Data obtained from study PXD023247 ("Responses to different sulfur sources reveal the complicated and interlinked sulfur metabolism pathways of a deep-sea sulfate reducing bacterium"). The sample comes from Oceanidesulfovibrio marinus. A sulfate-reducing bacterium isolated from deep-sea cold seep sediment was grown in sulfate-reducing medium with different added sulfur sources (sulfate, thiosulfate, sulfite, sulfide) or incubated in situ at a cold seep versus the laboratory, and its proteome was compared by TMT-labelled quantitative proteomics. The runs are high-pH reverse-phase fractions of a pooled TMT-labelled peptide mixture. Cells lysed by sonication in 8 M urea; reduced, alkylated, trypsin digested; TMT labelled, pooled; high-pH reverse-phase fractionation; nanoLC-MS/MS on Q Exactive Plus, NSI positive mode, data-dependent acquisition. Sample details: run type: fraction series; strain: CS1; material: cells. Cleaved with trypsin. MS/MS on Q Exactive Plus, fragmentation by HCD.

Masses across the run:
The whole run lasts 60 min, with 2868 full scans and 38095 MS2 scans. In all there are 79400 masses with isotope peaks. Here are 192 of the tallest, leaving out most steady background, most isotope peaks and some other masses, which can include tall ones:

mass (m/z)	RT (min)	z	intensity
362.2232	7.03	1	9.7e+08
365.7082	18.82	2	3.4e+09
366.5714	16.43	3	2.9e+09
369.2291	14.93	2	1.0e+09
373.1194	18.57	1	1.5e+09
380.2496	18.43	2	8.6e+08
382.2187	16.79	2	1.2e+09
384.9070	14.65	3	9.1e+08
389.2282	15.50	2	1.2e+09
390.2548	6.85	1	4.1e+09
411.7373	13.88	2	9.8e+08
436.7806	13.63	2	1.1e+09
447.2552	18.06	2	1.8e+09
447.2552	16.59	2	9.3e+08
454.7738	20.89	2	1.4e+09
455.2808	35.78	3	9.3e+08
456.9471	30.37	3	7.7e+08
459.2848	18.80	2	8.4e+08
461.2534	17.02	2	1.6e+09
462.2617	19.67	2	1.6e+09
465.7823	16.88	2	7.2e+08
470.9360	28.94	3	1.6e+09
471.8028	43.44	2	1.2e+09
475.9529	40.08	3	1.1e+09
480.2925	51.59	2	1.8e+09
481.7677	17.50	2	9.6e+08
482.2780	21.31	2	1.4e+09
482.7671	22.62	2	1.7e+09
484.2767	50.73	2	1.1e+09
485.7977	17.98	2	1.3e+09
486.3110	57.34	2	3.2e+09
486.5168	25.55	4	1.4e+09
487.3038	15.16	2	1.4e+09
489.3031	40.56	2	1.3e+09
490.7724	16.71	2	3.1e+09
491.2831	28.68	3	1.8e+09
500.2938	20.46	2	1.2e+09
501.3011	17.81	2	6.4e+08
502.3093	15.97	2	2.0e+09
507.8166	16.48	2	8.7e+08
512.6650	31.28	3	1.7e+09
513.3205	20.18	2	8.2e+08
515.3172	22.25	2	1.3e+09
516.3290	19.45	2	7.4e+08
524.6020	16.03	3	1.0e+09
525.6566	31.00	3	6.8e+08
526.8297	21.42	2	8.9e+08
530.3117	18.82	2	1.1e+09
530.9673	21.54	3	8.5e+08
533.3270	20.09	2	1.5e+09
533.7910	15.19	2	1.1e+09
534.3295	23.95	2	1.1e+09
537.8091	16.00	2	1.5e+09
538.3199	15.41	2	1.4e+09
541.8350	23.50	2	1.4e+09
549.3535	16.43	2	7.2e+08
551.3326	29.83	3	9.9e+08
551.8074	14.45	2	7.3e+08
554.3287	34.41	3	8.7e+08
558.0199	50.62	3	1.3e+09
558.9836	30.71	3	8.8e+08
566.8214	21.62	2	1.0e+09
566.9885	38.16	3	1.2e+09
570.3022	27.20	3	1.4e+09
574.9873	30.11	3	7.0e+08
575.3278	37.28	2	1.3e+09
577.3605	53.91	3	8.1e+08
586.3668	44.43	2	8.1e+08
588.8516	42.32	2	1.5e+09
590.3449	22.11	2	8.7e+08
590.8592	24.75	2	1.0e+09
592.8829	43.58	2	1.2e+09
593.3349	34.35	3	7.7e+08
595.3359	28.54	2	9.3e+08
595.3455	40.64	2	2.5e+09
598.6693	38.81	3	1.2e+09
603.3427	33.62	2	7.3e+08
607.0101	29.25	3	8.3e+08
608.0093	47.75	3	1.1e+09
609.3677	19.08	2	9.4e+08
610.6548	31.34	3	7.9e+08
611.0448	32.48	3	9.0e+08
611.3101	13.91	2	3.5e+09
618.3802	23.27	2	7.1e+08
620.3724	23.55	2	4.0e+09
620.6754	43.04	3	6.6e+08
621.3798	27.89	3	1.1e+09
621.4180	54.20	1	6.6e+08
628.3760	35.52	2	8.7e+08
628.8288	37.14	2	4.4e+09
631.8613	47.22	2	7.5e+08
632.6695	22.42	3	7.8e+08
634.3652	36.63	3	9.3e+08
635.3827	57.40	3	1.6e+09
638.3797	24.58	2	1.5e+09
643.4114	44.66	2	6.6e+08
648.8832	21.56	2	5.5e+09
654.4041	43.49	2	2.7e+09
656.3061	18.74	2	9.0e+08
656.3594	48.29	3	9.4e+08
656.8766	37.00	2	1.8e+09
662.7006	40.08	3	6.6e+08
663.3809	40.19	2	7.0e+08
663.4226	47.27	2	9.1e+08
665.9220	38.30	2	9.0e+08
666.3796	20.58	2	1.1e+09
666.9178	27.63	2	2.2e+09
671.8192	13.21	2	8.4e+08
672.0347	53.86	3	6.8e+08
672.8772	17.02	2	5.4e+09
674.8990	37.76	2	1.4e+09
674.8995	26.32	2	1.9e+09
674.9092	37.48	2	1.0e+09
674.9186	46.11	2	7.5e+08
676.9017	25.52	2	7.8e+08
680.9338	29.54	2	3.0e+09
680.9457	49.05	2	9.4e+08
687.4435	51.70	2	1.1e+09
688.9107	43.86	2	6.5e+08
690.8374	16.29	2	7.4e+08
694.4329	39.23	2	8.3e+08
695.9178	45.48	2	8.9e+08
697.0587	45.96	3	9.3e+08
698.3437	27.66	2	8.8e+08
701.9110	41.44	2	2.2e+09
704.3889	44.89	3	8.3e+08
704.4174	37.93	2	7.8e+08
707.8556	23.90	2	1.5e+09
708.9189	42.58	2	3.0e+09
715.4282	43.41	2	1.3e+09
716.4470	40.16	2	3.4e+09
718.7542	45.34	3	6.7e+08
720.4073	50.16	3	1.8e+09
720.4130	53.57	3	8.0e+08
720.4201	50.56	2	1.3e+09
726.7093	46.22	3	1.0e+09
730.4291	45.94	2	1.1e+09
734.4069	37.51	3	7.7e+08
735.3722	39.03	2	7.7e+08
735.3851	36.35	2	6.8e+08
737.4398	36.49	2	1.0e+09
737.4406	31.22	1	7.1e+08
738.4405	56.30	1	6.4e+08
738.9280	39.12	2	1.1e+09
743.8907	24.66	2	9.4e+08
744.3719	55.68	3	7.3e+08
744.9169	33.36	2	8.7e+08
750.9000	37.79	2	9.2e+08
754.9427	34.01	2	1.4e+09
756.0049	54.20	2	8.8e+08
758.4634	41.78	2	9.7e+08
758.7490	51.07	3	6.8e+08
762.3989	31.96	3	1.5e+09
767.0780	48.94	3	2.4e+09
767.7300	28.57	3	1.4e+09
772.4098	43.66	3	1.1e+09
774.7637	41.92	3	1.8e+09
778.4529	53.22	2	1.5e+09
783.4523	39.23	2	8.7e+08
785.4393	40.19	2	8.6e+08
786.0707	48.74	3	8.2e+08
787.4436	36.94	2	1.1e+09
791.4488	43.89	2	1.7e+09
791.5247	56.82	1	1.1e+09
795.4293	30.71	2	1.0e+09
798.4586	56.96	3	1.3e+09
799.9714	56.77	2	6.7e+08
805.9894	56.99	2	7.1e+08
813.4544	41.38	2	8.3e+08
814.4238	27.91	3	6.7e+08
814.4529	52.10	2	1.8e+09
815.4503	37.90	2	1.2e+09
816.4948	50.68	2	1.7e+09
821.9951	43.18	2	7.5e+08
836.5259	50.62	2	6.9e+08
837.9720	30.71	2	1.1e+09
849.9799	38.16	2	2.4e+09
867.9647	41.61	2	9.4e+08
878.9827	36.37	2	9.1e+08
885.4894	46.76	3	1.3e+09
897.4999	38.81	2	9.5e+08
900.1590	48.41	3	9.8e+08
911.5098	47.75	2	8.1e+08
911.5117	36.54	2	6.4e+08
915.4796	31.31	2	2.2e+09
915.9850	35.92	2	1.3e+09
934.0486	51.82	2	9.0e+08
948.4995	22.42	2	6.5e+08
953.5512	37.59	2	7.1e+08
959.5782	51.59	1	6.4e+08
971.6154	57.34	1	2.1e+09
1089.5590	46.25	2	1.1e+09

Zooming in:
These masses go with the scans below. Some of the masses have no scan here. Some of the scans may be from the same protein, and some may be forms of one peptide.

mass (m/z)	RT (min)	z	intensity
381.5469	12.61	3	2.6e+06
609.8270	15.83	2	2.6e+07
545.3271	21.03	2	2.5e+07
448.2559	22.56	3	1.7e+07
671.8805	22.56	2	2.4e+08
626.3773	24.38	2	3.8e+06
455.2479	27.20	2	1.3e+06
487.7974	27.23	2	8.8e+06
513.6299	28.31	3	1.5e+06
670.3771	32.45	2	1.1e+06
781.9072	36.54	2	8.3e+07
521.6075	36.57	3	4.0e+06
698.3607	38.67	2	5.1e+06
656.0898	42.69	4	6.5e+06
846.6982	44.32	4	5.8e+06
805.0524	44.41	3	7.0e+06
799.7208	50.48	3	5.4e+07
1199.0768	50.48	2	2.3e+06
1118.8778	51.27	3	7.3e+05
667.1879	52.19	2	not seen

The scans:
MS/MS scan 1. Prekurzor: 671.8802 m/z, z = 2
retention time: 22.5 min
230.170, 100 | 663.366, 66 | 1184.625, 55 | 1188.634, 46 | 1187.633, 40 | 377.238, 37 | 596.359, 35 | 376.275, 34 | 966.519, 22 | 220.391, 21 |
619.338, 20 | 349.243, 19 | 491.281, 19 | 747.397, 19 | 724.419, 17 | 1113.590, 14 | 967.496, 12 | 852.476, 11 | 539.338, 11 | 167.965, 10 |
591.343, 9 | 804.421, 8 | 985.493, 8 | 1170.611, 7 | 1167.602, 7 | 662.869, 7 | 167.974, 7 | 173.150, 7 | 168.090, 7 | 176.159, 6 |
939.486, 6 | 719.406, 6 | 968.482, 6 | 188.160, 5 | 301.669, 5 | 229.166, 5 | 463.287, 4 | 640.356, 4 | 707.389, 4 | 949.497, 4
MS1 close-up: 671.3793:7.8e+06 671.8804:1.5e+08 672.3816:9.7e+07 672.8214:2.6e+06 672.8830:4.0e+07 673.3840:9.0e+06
Matches:
#1 [+229.1629]-FNQQGYK[+229.1629]	almost certain
Assignments:
ion	m/z
intact tag	230.170
a1	349.243
y1	376.275
b1	377.238
a2	463.287
b2	491.281
y2	539.338
a3	591.343
y3	596.359
b3	619.338
p-H2O(2+)	662.869
p-NH3(2+)	663.366
y4-NH3	707.389
a4	719.406
y4	724.419
b4	747.397
b5	804.421
y5	852.476
y6-NH3	949.497
y6	966.519

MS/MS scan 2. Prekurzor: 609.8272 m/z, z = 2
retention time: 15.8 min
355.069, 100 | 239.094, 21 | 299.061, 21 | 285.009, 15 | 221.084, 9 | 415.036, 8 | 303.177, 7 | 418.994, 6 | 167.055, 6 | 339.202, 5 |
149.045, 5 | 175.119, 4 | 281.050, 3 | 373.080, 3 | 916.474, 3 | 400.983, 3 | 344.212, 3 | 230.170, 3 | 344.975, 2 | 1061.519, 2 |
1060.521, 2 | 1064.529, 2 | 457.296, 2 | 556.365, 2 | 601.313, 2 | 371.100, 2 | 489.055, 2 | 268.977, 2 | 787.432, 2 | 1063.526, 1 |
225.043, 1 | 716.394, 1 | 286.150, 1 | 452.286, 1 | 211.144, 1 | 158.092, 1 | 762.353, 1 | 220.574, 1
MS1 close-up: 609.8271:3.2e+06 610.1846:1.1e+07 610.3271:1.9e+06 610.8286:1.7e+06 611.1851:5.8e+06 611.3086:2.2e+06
Matches:
#1 [+229.1629]-NIVC[+57.0215]AEQR	highly likely
Assignments:
ion	m/z
y1-NH3	158.092
y1	175.119
intact tag	230.170
y2-NH3	286.150
y2	303.177
b1	344.212
b2	457.296
b3	556.365
p-NH3(2+)	601.313
b4	716.394
y6	762.353
b5	787.432
b6	916.474

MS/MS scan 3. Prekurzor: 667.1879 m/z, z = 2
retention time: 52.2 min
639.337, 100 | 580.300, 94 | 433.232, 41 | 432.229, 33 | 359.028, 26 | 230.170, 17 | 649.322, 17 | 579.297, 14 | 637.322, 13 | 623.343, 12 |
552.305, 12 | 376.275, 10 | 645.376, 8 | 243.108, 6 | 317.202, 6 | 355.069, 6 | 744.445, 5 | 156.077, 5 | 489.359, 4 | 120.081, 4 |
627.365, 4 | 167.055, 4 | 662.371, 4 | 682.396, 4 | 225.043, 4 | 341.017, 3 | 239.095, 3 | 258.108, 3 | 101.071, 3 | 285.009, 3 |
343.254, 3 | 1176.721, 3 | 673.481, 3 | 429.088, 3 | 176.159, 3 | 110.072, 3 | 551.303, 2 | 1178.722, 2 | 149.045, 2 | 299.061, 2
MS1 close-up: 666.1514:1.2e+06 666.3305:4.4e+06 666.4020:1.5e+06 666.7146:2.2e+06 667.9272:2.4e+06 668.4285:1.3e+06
Matches: unknown

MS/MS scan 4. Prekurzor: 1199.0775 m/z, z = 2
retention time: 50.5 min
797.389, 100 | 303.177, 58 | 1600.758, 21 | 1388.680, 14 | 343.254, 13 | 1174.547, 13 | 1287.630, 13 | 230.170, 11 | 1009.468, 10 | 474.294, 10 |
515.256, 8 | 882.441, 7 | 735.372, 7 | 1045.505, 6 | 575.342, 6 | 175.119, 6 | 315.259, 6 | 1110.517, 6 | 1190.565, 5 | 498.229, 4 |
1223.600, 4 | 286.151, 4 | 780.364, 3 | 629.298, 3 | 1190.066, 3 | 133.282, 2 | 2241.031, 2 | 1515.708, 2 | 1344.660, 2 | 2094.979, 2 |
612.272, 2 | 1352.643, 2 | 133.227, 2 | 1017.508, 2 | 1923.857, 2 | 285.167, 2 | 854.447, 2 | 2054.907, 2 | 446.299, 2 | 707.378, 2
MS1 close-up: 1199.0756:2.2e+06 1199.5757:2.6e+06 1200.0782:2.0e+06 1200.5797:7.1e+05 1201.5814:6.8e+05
Matches:
#1 [+229.1629]-LMTC[+57.0215]FYELTPDPANPDQR	almost certain
Assignments:
ion	m/z
y1	175.119
intact tag	230.170
y2-H2O	285.167
y2-NH3	286.151
y2	303.177
a1	315.259
b1	343.254
a2	446.299
b2	474.294
y4-NH3	498.229
y4	515.256
b3	575.342
y5-NH3	612.272
y5	629.298
a4	707.378
b4	735.372
y7-NH3	780.364
y7	797.389
a5	854.447
b5	882.441
y9	1009.468
a6	1017.508
b6	1045.505
y10	1110.517
b7	1174.547
p-H2O(2+)	1190.066
p-NH3(2+)	1190.565
y11	1223.600
b8	1287.630
y12	1352.643
b9	1388.680
y13	1515.708
b11	1600.758
y16	1923.857
y17	2054.907
b16	2094.979

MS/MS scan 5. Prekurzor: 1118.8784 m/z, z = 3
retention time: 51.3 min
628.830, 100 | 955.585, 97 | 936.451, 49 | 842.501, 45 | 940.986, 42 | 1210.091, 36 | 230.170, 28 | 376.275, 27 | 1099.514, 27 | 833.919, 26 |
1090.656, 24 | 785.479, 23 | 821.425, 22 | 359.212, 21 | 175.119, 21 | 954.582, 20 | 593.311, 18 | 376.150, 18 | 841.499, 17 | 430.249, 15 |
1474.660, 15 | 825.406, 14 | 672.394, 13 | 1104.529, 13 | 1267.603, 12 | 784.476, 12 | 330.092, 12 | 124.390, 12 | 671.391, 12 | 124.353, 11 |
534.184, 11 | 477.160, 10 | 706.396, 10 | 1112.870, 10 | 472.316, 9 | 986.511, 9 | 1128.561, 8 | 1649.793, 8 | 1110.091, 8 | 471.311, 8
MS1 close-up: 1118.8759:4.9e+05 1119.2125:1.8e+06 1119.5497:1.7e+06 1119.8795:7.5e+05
Matches:
#1 [+229.1629]-EAYIDDYPYDLTPPTDNRPYFASVFR	highly likely
Assignments:
ion	m/z
y1	175.119
intact tag	230.170
b1	359.212
internal-DYP	376.150
b2	430.249
b3	593.311
y10(2+)	628.830
b4	706.396
b5	821.425
y14-NH3(2+)	825.406
y14(2+)	833.919
b6	936.451
y16(2+)	940.986
y8	986.511
b7	1099.514
p-H2O(3+)	1112.870
y19(2+)	1128.561
y20(2+)	1210.091
y21(2+)	1267.603
b10	1474.660
y14-NH3	1649.793

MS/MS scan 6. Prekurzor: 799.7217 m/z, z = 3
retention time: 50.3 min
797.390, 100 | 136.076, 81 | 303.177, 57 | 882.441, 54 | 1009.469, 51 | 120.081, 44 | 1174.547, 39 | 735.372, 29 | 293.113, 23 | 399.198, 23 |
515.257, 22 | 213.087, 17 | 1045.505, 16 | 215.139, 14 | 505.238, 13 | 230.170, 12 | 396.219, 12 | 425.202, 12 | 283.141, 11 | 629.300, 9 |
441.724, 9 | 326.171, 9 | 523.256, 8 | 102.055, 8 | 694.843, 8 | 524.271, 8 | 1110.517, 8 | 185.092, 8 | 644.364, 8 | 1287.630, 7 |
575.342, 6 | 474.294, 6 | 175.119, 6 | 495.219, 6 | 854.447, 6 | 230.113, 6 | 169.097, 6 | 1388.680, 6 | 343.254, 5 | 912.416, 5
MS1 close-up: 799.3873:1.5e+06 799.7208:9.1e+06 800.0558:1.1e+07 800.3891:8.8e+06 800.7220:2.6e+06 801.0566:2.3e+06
Same neutral mass as scan 4, in a different charge state and at about the same time. The peaks in common include scan 4's b9, y1, y2, y4, y5, y7, y9 and y10.
Matches:
#1 [+229.1629]-LMTC[+57.0215]FYELTPDPANPDQR	almost certain
Assignments:
ion	m/z
E immonium	102.055
F immonium	120.081
Y immonium	136.076
internal-PA	169.097
y1	175.119
internal-PD-CO	185.092
internal-PD	213.087
internal-LT	215.139
intact tag	230.170
internal-PAN	283.141
internal-YE	293.113
y2	303.177
b1	343.254
y7(2+)	399.198
b2	474.294
internal-PDPAN	495.219
y9(2+)	505.238
y4	515.257
b3	575.342
y5	629.300
b4	735.372
y7	797.390
a5	854.447
b5	882.441
y8	912.416
y9	1009.469
b6	1045.505
y10	1110.517
b7	1174.547
b8	1287.630
b9	1388.680

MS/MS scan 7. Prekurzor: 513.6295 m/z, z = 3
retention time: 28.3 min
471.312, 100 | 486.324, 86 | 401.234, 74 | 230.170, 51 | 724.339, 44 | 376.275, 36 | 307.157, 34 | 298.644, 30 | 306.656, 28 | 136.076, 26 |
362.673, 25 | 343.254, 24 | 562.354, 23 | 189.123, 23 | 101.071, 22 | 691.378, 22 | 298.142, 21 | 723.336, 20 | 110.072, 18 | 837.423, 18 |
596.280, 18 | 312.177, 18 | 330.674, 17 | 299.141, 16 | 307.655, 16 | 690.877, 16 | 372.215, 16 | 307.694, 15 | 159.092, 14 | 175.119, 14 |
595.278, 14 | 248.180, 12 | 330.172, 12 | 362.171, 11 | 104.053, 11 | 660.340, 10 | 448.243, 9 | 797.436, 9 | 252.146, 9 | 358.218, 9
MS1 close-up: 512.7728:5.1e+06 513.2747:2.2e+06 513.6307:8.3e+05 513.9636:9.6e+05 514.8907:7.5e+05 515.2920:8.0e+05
Matches:
#1 [+229.1629]-IRDEAYWK[+229.1629]	almost certain
Assignments:
ion	m/z
Y immonium	136.076
W immonium	159.092
intact tag	230.170
b3(2+)	307.694
b1	343.254
b4(2+)	372.215
y1	376.275
y2	562.354
b5-NH3	797.436

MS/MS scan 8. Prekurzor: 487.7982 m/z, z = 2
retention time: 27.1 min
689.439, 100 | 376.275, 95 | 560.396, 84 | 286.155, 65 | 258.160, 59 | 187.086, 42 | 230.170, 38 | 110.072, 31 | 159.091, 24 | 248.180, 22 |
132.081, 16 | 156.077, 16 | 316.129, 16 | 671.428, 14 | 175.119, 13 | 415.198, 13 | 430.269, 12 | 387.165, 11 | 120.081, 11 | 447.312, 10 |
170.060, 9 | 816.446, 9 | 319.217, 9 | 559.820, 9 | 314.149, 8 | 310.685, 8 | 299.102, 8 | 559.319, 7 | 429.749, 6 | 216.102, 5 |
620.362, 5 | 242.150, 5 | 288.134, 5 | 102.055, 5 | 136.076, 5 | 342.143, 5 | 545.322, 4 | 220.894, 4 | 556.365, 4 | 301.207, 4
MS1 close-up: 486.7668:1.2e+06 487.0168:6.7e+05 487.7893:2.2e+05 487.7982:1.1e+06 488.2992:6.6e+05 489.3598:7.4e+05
Matches: no confident match

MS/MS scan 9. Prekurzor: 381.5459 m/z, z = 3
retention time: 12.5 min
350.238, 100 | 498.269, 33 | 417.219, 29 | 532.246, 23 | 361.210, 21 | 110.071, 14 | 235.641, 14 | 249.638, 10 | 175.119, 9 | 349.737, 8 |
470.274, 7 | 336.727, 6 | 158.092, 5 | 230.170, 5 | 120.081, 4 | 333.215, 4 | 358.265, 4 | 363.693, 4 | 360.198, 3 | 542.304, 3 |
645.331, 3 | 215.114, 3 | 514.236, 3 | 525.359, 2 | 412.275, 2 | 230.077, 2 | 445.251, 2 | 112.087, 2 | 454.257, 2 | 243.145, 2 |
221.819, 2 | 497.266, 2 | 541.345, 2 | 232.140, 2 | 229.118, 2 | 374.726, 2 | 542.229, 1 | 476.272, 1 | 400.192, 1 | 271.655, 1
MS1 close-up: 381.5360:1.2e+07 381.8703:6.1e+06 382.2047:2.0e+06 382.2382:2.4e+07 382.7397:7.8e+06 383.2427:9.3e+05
Matches:
#1 [+229.1629]-HSFPGNVR	about even
Assignments:
ion	m/z
H immonium	110.071
R-NH3 immonium	112.087
F immonium	120.081
y1-NH3	158.092
y1	175.119
intact tag	230.170
y5(2+)	271.655
y4	445.251
b2	454.257
y5	542.304
Probable co-eluting peptide: [+229.1629]-MHIDGGAGR, charge 3, m/z 381.54; its peaks: y2 232.140, y4 360.198, y5 417.219, b2 498.269, y6 532.246, y7 645.331

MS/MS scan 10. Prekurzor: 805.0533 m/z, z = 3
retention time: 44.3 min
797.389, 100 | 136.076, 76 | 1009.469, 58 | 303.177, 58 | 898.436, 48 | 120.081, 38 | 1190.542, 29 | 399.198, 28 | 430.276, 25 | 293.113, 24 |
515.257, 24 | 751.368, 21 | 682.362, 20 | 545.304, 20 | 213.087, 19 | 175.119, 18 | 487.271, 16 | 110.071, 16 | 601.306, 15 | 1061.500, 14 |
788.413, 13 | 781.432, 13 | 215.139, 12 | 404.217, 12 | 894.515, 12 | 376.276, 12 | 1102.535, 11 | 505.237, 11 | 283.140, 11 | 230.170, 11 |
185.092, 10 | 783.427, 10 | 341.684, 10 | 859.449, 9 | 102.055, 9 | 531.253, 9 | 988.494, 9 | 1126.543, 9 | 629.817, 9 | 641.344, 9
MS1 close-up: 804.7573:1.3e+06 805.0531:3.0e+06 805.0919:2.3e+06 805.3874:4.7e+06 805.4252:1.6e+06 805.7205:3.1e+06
Relative to scan 6, the neutral mass is about 15.99 Da heavier. Recurring here: that scan's y1, y2, y4, y7, y7(2+), y9 and y9(2+). Moved by the same mass: that scan's b4 to 751.368, b5 to 898.436, b6 to 1061.500, b7 to 1190.542.
Matches:
#1 [+229.1629]-LM[+15.9949]TC[+57.0215]FYELTPDPANPDQR	almost certain
Assignments:
ion	m/z
E immonium	102.055
F immonium	120.081
Y immonium	136.076
y1	175.119
internal-PD-CO	185.092
internal-PD	213.087
internal-LT	215.139
intact tag	230.170
internal-PAN	283.140
internal-YE	293.113
y2	303.177
y7(2+)	399.198
y9(2+)	505.237
y4	515.257
b4	751.368
y7	797.389
b5	898.436
y9	1009.469
b6	1061.500
b7-CH4SO	1126.543
b7	1190.542

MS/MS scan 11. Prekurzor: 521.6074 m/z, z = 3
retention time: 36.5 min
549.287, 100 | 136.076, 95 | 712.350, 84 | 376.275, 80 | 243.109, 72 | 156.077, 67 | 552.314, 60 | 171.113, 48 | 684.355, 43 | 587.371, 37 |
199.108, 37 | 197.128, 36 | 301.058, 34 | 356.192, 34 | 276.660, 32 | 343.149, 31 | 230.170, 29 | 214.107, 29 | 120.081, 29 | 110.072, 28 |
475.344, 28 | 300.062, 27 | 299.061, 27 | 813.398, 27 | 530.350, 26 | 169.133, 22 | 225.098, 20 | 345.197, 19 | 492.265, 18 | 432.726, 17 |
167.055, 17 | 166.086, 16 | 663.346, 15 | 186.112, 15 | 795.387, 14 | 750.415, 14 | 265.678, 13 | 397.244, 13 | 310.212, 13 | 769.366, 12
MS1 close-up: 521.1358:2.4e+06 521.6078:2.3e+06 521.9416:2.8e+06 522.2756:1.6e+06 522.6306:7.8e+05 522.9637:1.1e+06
Matches:
#1 [+229.1629]-DFGYTPTPVISH	almost certain
Assignments:
ion	m/z
H immonium	110.072
F immonium	120.081
Y immonium	136.076
y1	156.077
internal-PV-CO	169.133
internal-TP-CO	171.113
internal-PV	197.128
internal-TP	199.108
y2-H2O	225.098
intact tag	230.170
y2	243.109
y5(2+)	276.660
internal-PVI	310.212
b1	345.197
y3	356.192
internal-PVIS	397.244
b2	492.265
b3	549.287
y5	552.314
a4	684.355
b4	712.350
y7	750.415
b5-H2O	795.387
b5	813.398

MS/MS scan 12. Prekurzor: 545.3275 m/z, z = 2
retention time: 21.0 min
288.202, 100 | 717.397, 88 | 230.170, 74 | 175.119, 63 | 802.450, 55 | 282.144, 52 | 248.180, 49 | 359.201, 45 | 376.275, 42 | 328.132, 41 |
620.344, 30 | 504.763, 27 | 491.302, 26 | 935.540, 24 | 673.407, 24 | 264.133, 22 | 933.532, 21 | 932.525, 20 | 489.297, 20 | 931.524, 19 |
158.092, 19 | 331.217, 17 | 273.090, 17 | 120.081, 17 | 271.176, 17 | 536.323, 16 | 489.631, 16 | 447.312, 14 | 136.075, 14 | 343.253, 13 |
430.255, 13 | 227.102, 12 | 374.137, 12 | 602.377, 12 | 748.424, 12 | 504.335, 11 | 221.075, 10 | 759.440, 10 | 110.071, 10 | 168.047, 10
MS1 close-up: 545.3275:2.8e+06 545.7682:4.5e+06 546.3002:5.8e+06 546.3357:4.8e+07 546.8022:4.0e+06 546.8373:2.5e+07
Matches:
#1 [+229.1629]-TVTAAELR	almost certain
Assignments:
ion	m/z
y1-NH3	158.092
y1	175.119
intact tag	230.170
y2-NH3	271.176
y2	288.202
b1	331.217
p-H2O(2+)	536.323
b5	673.407
y7	759.440
b6	802.450

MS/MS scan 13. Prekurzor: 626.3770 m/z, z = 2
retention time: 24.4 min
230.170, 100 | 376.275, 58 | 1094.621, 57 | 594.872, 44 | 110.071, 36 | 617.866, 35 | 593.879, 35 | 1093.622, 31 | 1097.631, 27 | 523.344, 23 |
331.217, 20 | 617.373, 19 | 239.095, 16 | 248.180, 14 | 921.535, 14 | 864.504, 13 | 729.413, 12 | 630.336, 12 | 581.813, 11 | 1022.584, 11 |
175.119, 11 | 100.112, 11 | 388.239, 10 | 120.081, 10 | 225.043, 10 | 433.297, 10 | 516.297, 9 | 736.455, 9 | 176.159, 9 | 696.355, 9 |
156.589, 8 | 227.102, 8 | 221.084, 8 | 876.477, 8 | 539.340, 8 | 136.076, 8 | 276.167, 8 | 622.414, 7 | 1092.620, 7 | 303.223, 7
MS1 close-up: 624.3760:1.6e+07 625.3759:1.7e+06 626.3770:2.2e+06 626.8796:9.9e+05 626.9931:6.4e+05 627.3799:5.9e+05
Matches:
#1 [+229.1629]-TGQNVFK[+229.1629]	almost certain
Assignments:
ion	m/z
F immonium	120.081
intact tag	230.170
a1	303.223
b1	331.217
y1	376.275
b2	388.239
b3	516.297
y2	523.344
p-H2O(2+)	617.373
p-NH3(2+)	617.866
y3	622.414
b4	630.336
b5	729.413
y4	736.455
b6	876.477
y6	921.535

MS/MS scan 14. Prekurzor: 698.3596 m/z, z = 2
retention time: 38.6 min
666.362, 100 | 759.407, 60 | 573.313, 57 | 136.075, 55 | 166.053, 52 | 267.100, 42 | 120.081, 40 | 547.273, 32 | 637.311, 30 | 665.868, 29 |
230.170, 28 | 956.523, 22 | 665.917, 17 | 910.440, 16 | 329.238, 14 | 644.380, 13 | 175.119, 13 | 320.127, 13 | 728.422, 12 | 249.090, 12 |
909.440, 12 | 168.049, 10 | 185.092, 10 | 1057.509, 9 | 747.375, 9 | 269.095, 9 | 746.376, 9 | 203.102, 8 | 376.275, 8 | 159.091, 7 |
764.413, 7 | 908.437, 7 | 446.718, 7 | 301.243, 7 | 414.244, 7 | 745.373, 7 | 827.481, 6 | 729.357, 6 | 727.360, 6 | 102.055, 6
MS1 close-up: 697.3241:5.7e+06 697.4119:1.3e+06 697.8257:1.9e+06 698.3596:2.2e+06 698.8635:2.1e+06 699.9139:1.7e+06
Matches:
#1 [+229.1629]-VSLDDPFM[+15.9949]AR	highly likely
Assignments:
ion	m/z
F immonium	120.081
y1	175.119
intact tag	230.170
a1	301.243
b1	329.238
y5-CH4SO	573.313
y5	637.311
b4	644.380
p-CH4SO(2+)	666.362
b5	759.407

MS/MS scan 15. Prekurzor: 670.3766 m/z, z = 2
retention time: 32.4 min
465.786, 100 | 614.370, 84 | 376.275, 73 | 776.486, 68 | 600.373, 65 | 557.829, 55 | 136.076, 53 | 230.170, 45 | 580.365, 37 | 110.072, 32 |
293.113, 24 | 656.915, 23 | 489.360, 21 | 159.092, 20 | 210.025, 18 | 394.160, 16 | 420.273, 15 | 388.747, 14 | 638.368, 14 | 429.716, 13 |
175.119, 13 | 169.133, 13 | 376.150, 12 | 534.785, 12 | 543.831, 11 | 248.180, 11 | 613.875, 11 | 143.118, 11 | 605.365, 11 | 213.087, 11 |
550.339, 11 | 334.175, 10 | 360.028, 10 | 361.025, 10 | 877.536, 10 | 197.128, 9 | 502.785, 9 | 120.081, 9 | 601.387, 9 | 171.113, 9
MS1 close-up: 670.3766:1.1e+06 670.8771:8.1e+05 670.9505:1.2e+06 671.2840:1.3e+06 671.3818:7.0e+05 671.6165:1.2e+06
Matches:
#1 AVYETPVGFK[+229.1629]	almost certain
Assignments:
ion	m/z
F immonium	120.081
Y immonium	136.076
a2	143.118
b2	171.113
intact tag	230.170
b3	334.175
internal-YET-H2O	376.150
y1	376.275
y5(2+)	388.747
internal-YET	394.160
y3	580.365
y5	776.486
y6	877.536

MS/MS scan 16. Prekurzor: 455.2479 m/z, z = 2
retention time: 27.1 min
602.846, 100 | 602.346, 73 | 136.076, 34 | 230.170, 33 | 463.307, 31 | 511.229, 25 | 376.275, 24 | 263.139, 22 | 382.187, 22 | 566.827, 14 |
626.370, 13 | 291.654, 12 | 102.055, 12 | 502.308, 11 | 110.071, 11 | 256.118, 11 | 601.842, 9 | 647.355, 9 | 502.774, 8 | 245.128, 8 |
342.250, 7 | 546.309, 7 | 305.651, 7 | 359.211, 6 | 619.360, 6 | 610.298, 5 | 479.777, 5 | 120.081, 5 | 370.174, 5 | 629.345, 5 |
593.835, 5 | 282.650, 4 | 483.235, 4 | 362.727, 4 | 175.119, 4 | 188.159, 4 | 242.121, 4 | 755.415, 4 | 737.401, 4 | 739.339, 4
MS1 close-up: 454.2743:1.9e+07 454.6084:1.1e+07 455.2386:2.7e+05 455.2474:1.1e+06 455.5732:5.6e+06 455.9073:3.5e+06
Matches:
#1 [+229.1629]-AASSTPF	less likely
Assignments:
ion	m/z
F immonium	120.081
intact tag	230.170
y2-H2O	245.128
y2	263.139
b4	546.309
a5	619.360
b5-H2O	629.345
b5	647.355

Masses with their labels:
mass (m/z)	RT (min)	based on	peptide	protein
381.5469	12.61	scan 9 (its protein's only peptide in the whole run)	[+229.1629]-HSFPGNVR (only a guess)	Fis family transcriptional regulator (A0A6P1ZC21), if the peptide is right (rests on one peptide)
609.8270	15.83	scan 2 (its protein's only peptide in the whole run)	[+229.1629]-NIVC[+57.0215]AEQR	Uncharacterized protein (A0A6P1ZC89) (rests on one peptide)
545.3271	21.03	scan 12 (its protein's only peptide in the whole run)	[+229.1629]-TVTAAELR	Transmembrane protein (A0ABX6NK53) (rests on one peptide)
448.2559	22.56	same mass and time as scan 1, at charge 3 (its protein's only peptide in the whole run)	[+229.1629]-FNQQGYK[+229.1629]	(Fe-S)-binding protein (A0A6P1ZJV7) (rests on one peptide)
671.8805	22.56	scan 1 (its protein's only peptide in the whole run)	[+229.1629]-FNQQGYK[+229.1629]	(Fe-S)-binding protein (A0A6P1ZJV7) (rests on one peptide)
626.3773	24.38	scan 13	[+229.1629]-TGQNVFK[+229.1629]	Motility protein A (A0A6P1ZLR4)
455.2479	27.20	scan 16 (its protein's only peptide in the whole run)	[+229.1629]-AASSTPF (only a guess)	Mechanosensitive ion channel (A0ABX6NLC2), if the peptide is right (rests on one peptide)
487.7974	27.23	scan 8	no label	-
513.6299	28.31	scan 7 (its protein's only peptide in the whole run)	[+229.1629]-IRDEAYWK[+229.1629]	Glycosyltransferase family 4 protein (A0ABX6NJA2) (rests on one peptide)
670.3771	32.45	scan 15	AVYETPVGFK[+229.1629]	Alpha-D-glucose phosphate-specific phosphoglucomutase (A0ABX6NGV3)
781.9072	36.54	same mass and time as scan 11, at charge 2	[+229.1629]-DFGYTPTPVISH	Alpha-D-glucose phosphate-specific phosphoglucomutase (A0ABX6NGV3)
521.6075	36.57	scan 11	[+229.1629]-DFGYTPTPVISH	Alpha-D-glucose phosphate-specific phosphoglucomutase (A0ABX6NGV3)
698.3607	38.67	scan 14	[+229.1629]-VSLDDPFM[+15.9949]AR	Motility protein A (A0A6P1ZLR4)
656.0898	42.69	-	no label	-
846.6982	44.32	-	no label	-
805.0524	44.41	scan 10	[+229.1629]-LM[+15.9949]TC[+57.0215]FYELTPDPANPDQR	Alpha-D-glucose phosphate-specific phosphoglucomutase (A0ABX6NGV3)
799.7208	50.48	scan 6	[+229.1629]-LMTC[+57.0215]FYELTPDPANPDQR	Alpha-D-glucose phosphate-specific phosphoglucomutase (A0ABX6NGV3)
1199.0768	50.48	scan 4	[+229.1629]-LMTC[+57.0215]FYELTPDPANPDQR	Alpha-D-glucose phosphate-specific phosphoglucomutase (A0ABX6NGV3)
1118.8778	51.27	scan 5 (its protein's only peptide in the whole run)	[+229.1629]-EAYIDDYPYDLTPPTDNRPYFASVFR	Spermidine synthase (A0ABX6NGE9) (rests on one peptide)
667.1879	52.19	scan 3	no label	-

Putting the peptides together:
- Scans 4, 6, 10, 11 and 15: 3 peptides of Alpha-D-glucose phosphate-specific phosphoglucomutase (E8L03_07770, A0ABX6NGV3). These scans cover residues 22-39, 114-125 and 366-375 of its 549 residues.
- Scans 13 and 14: 2 peptides of Motility protein A (DQK91_02095, A0A6P1ZLR4). These scans cover residues 98-107 and 138-144 of its 250 residues.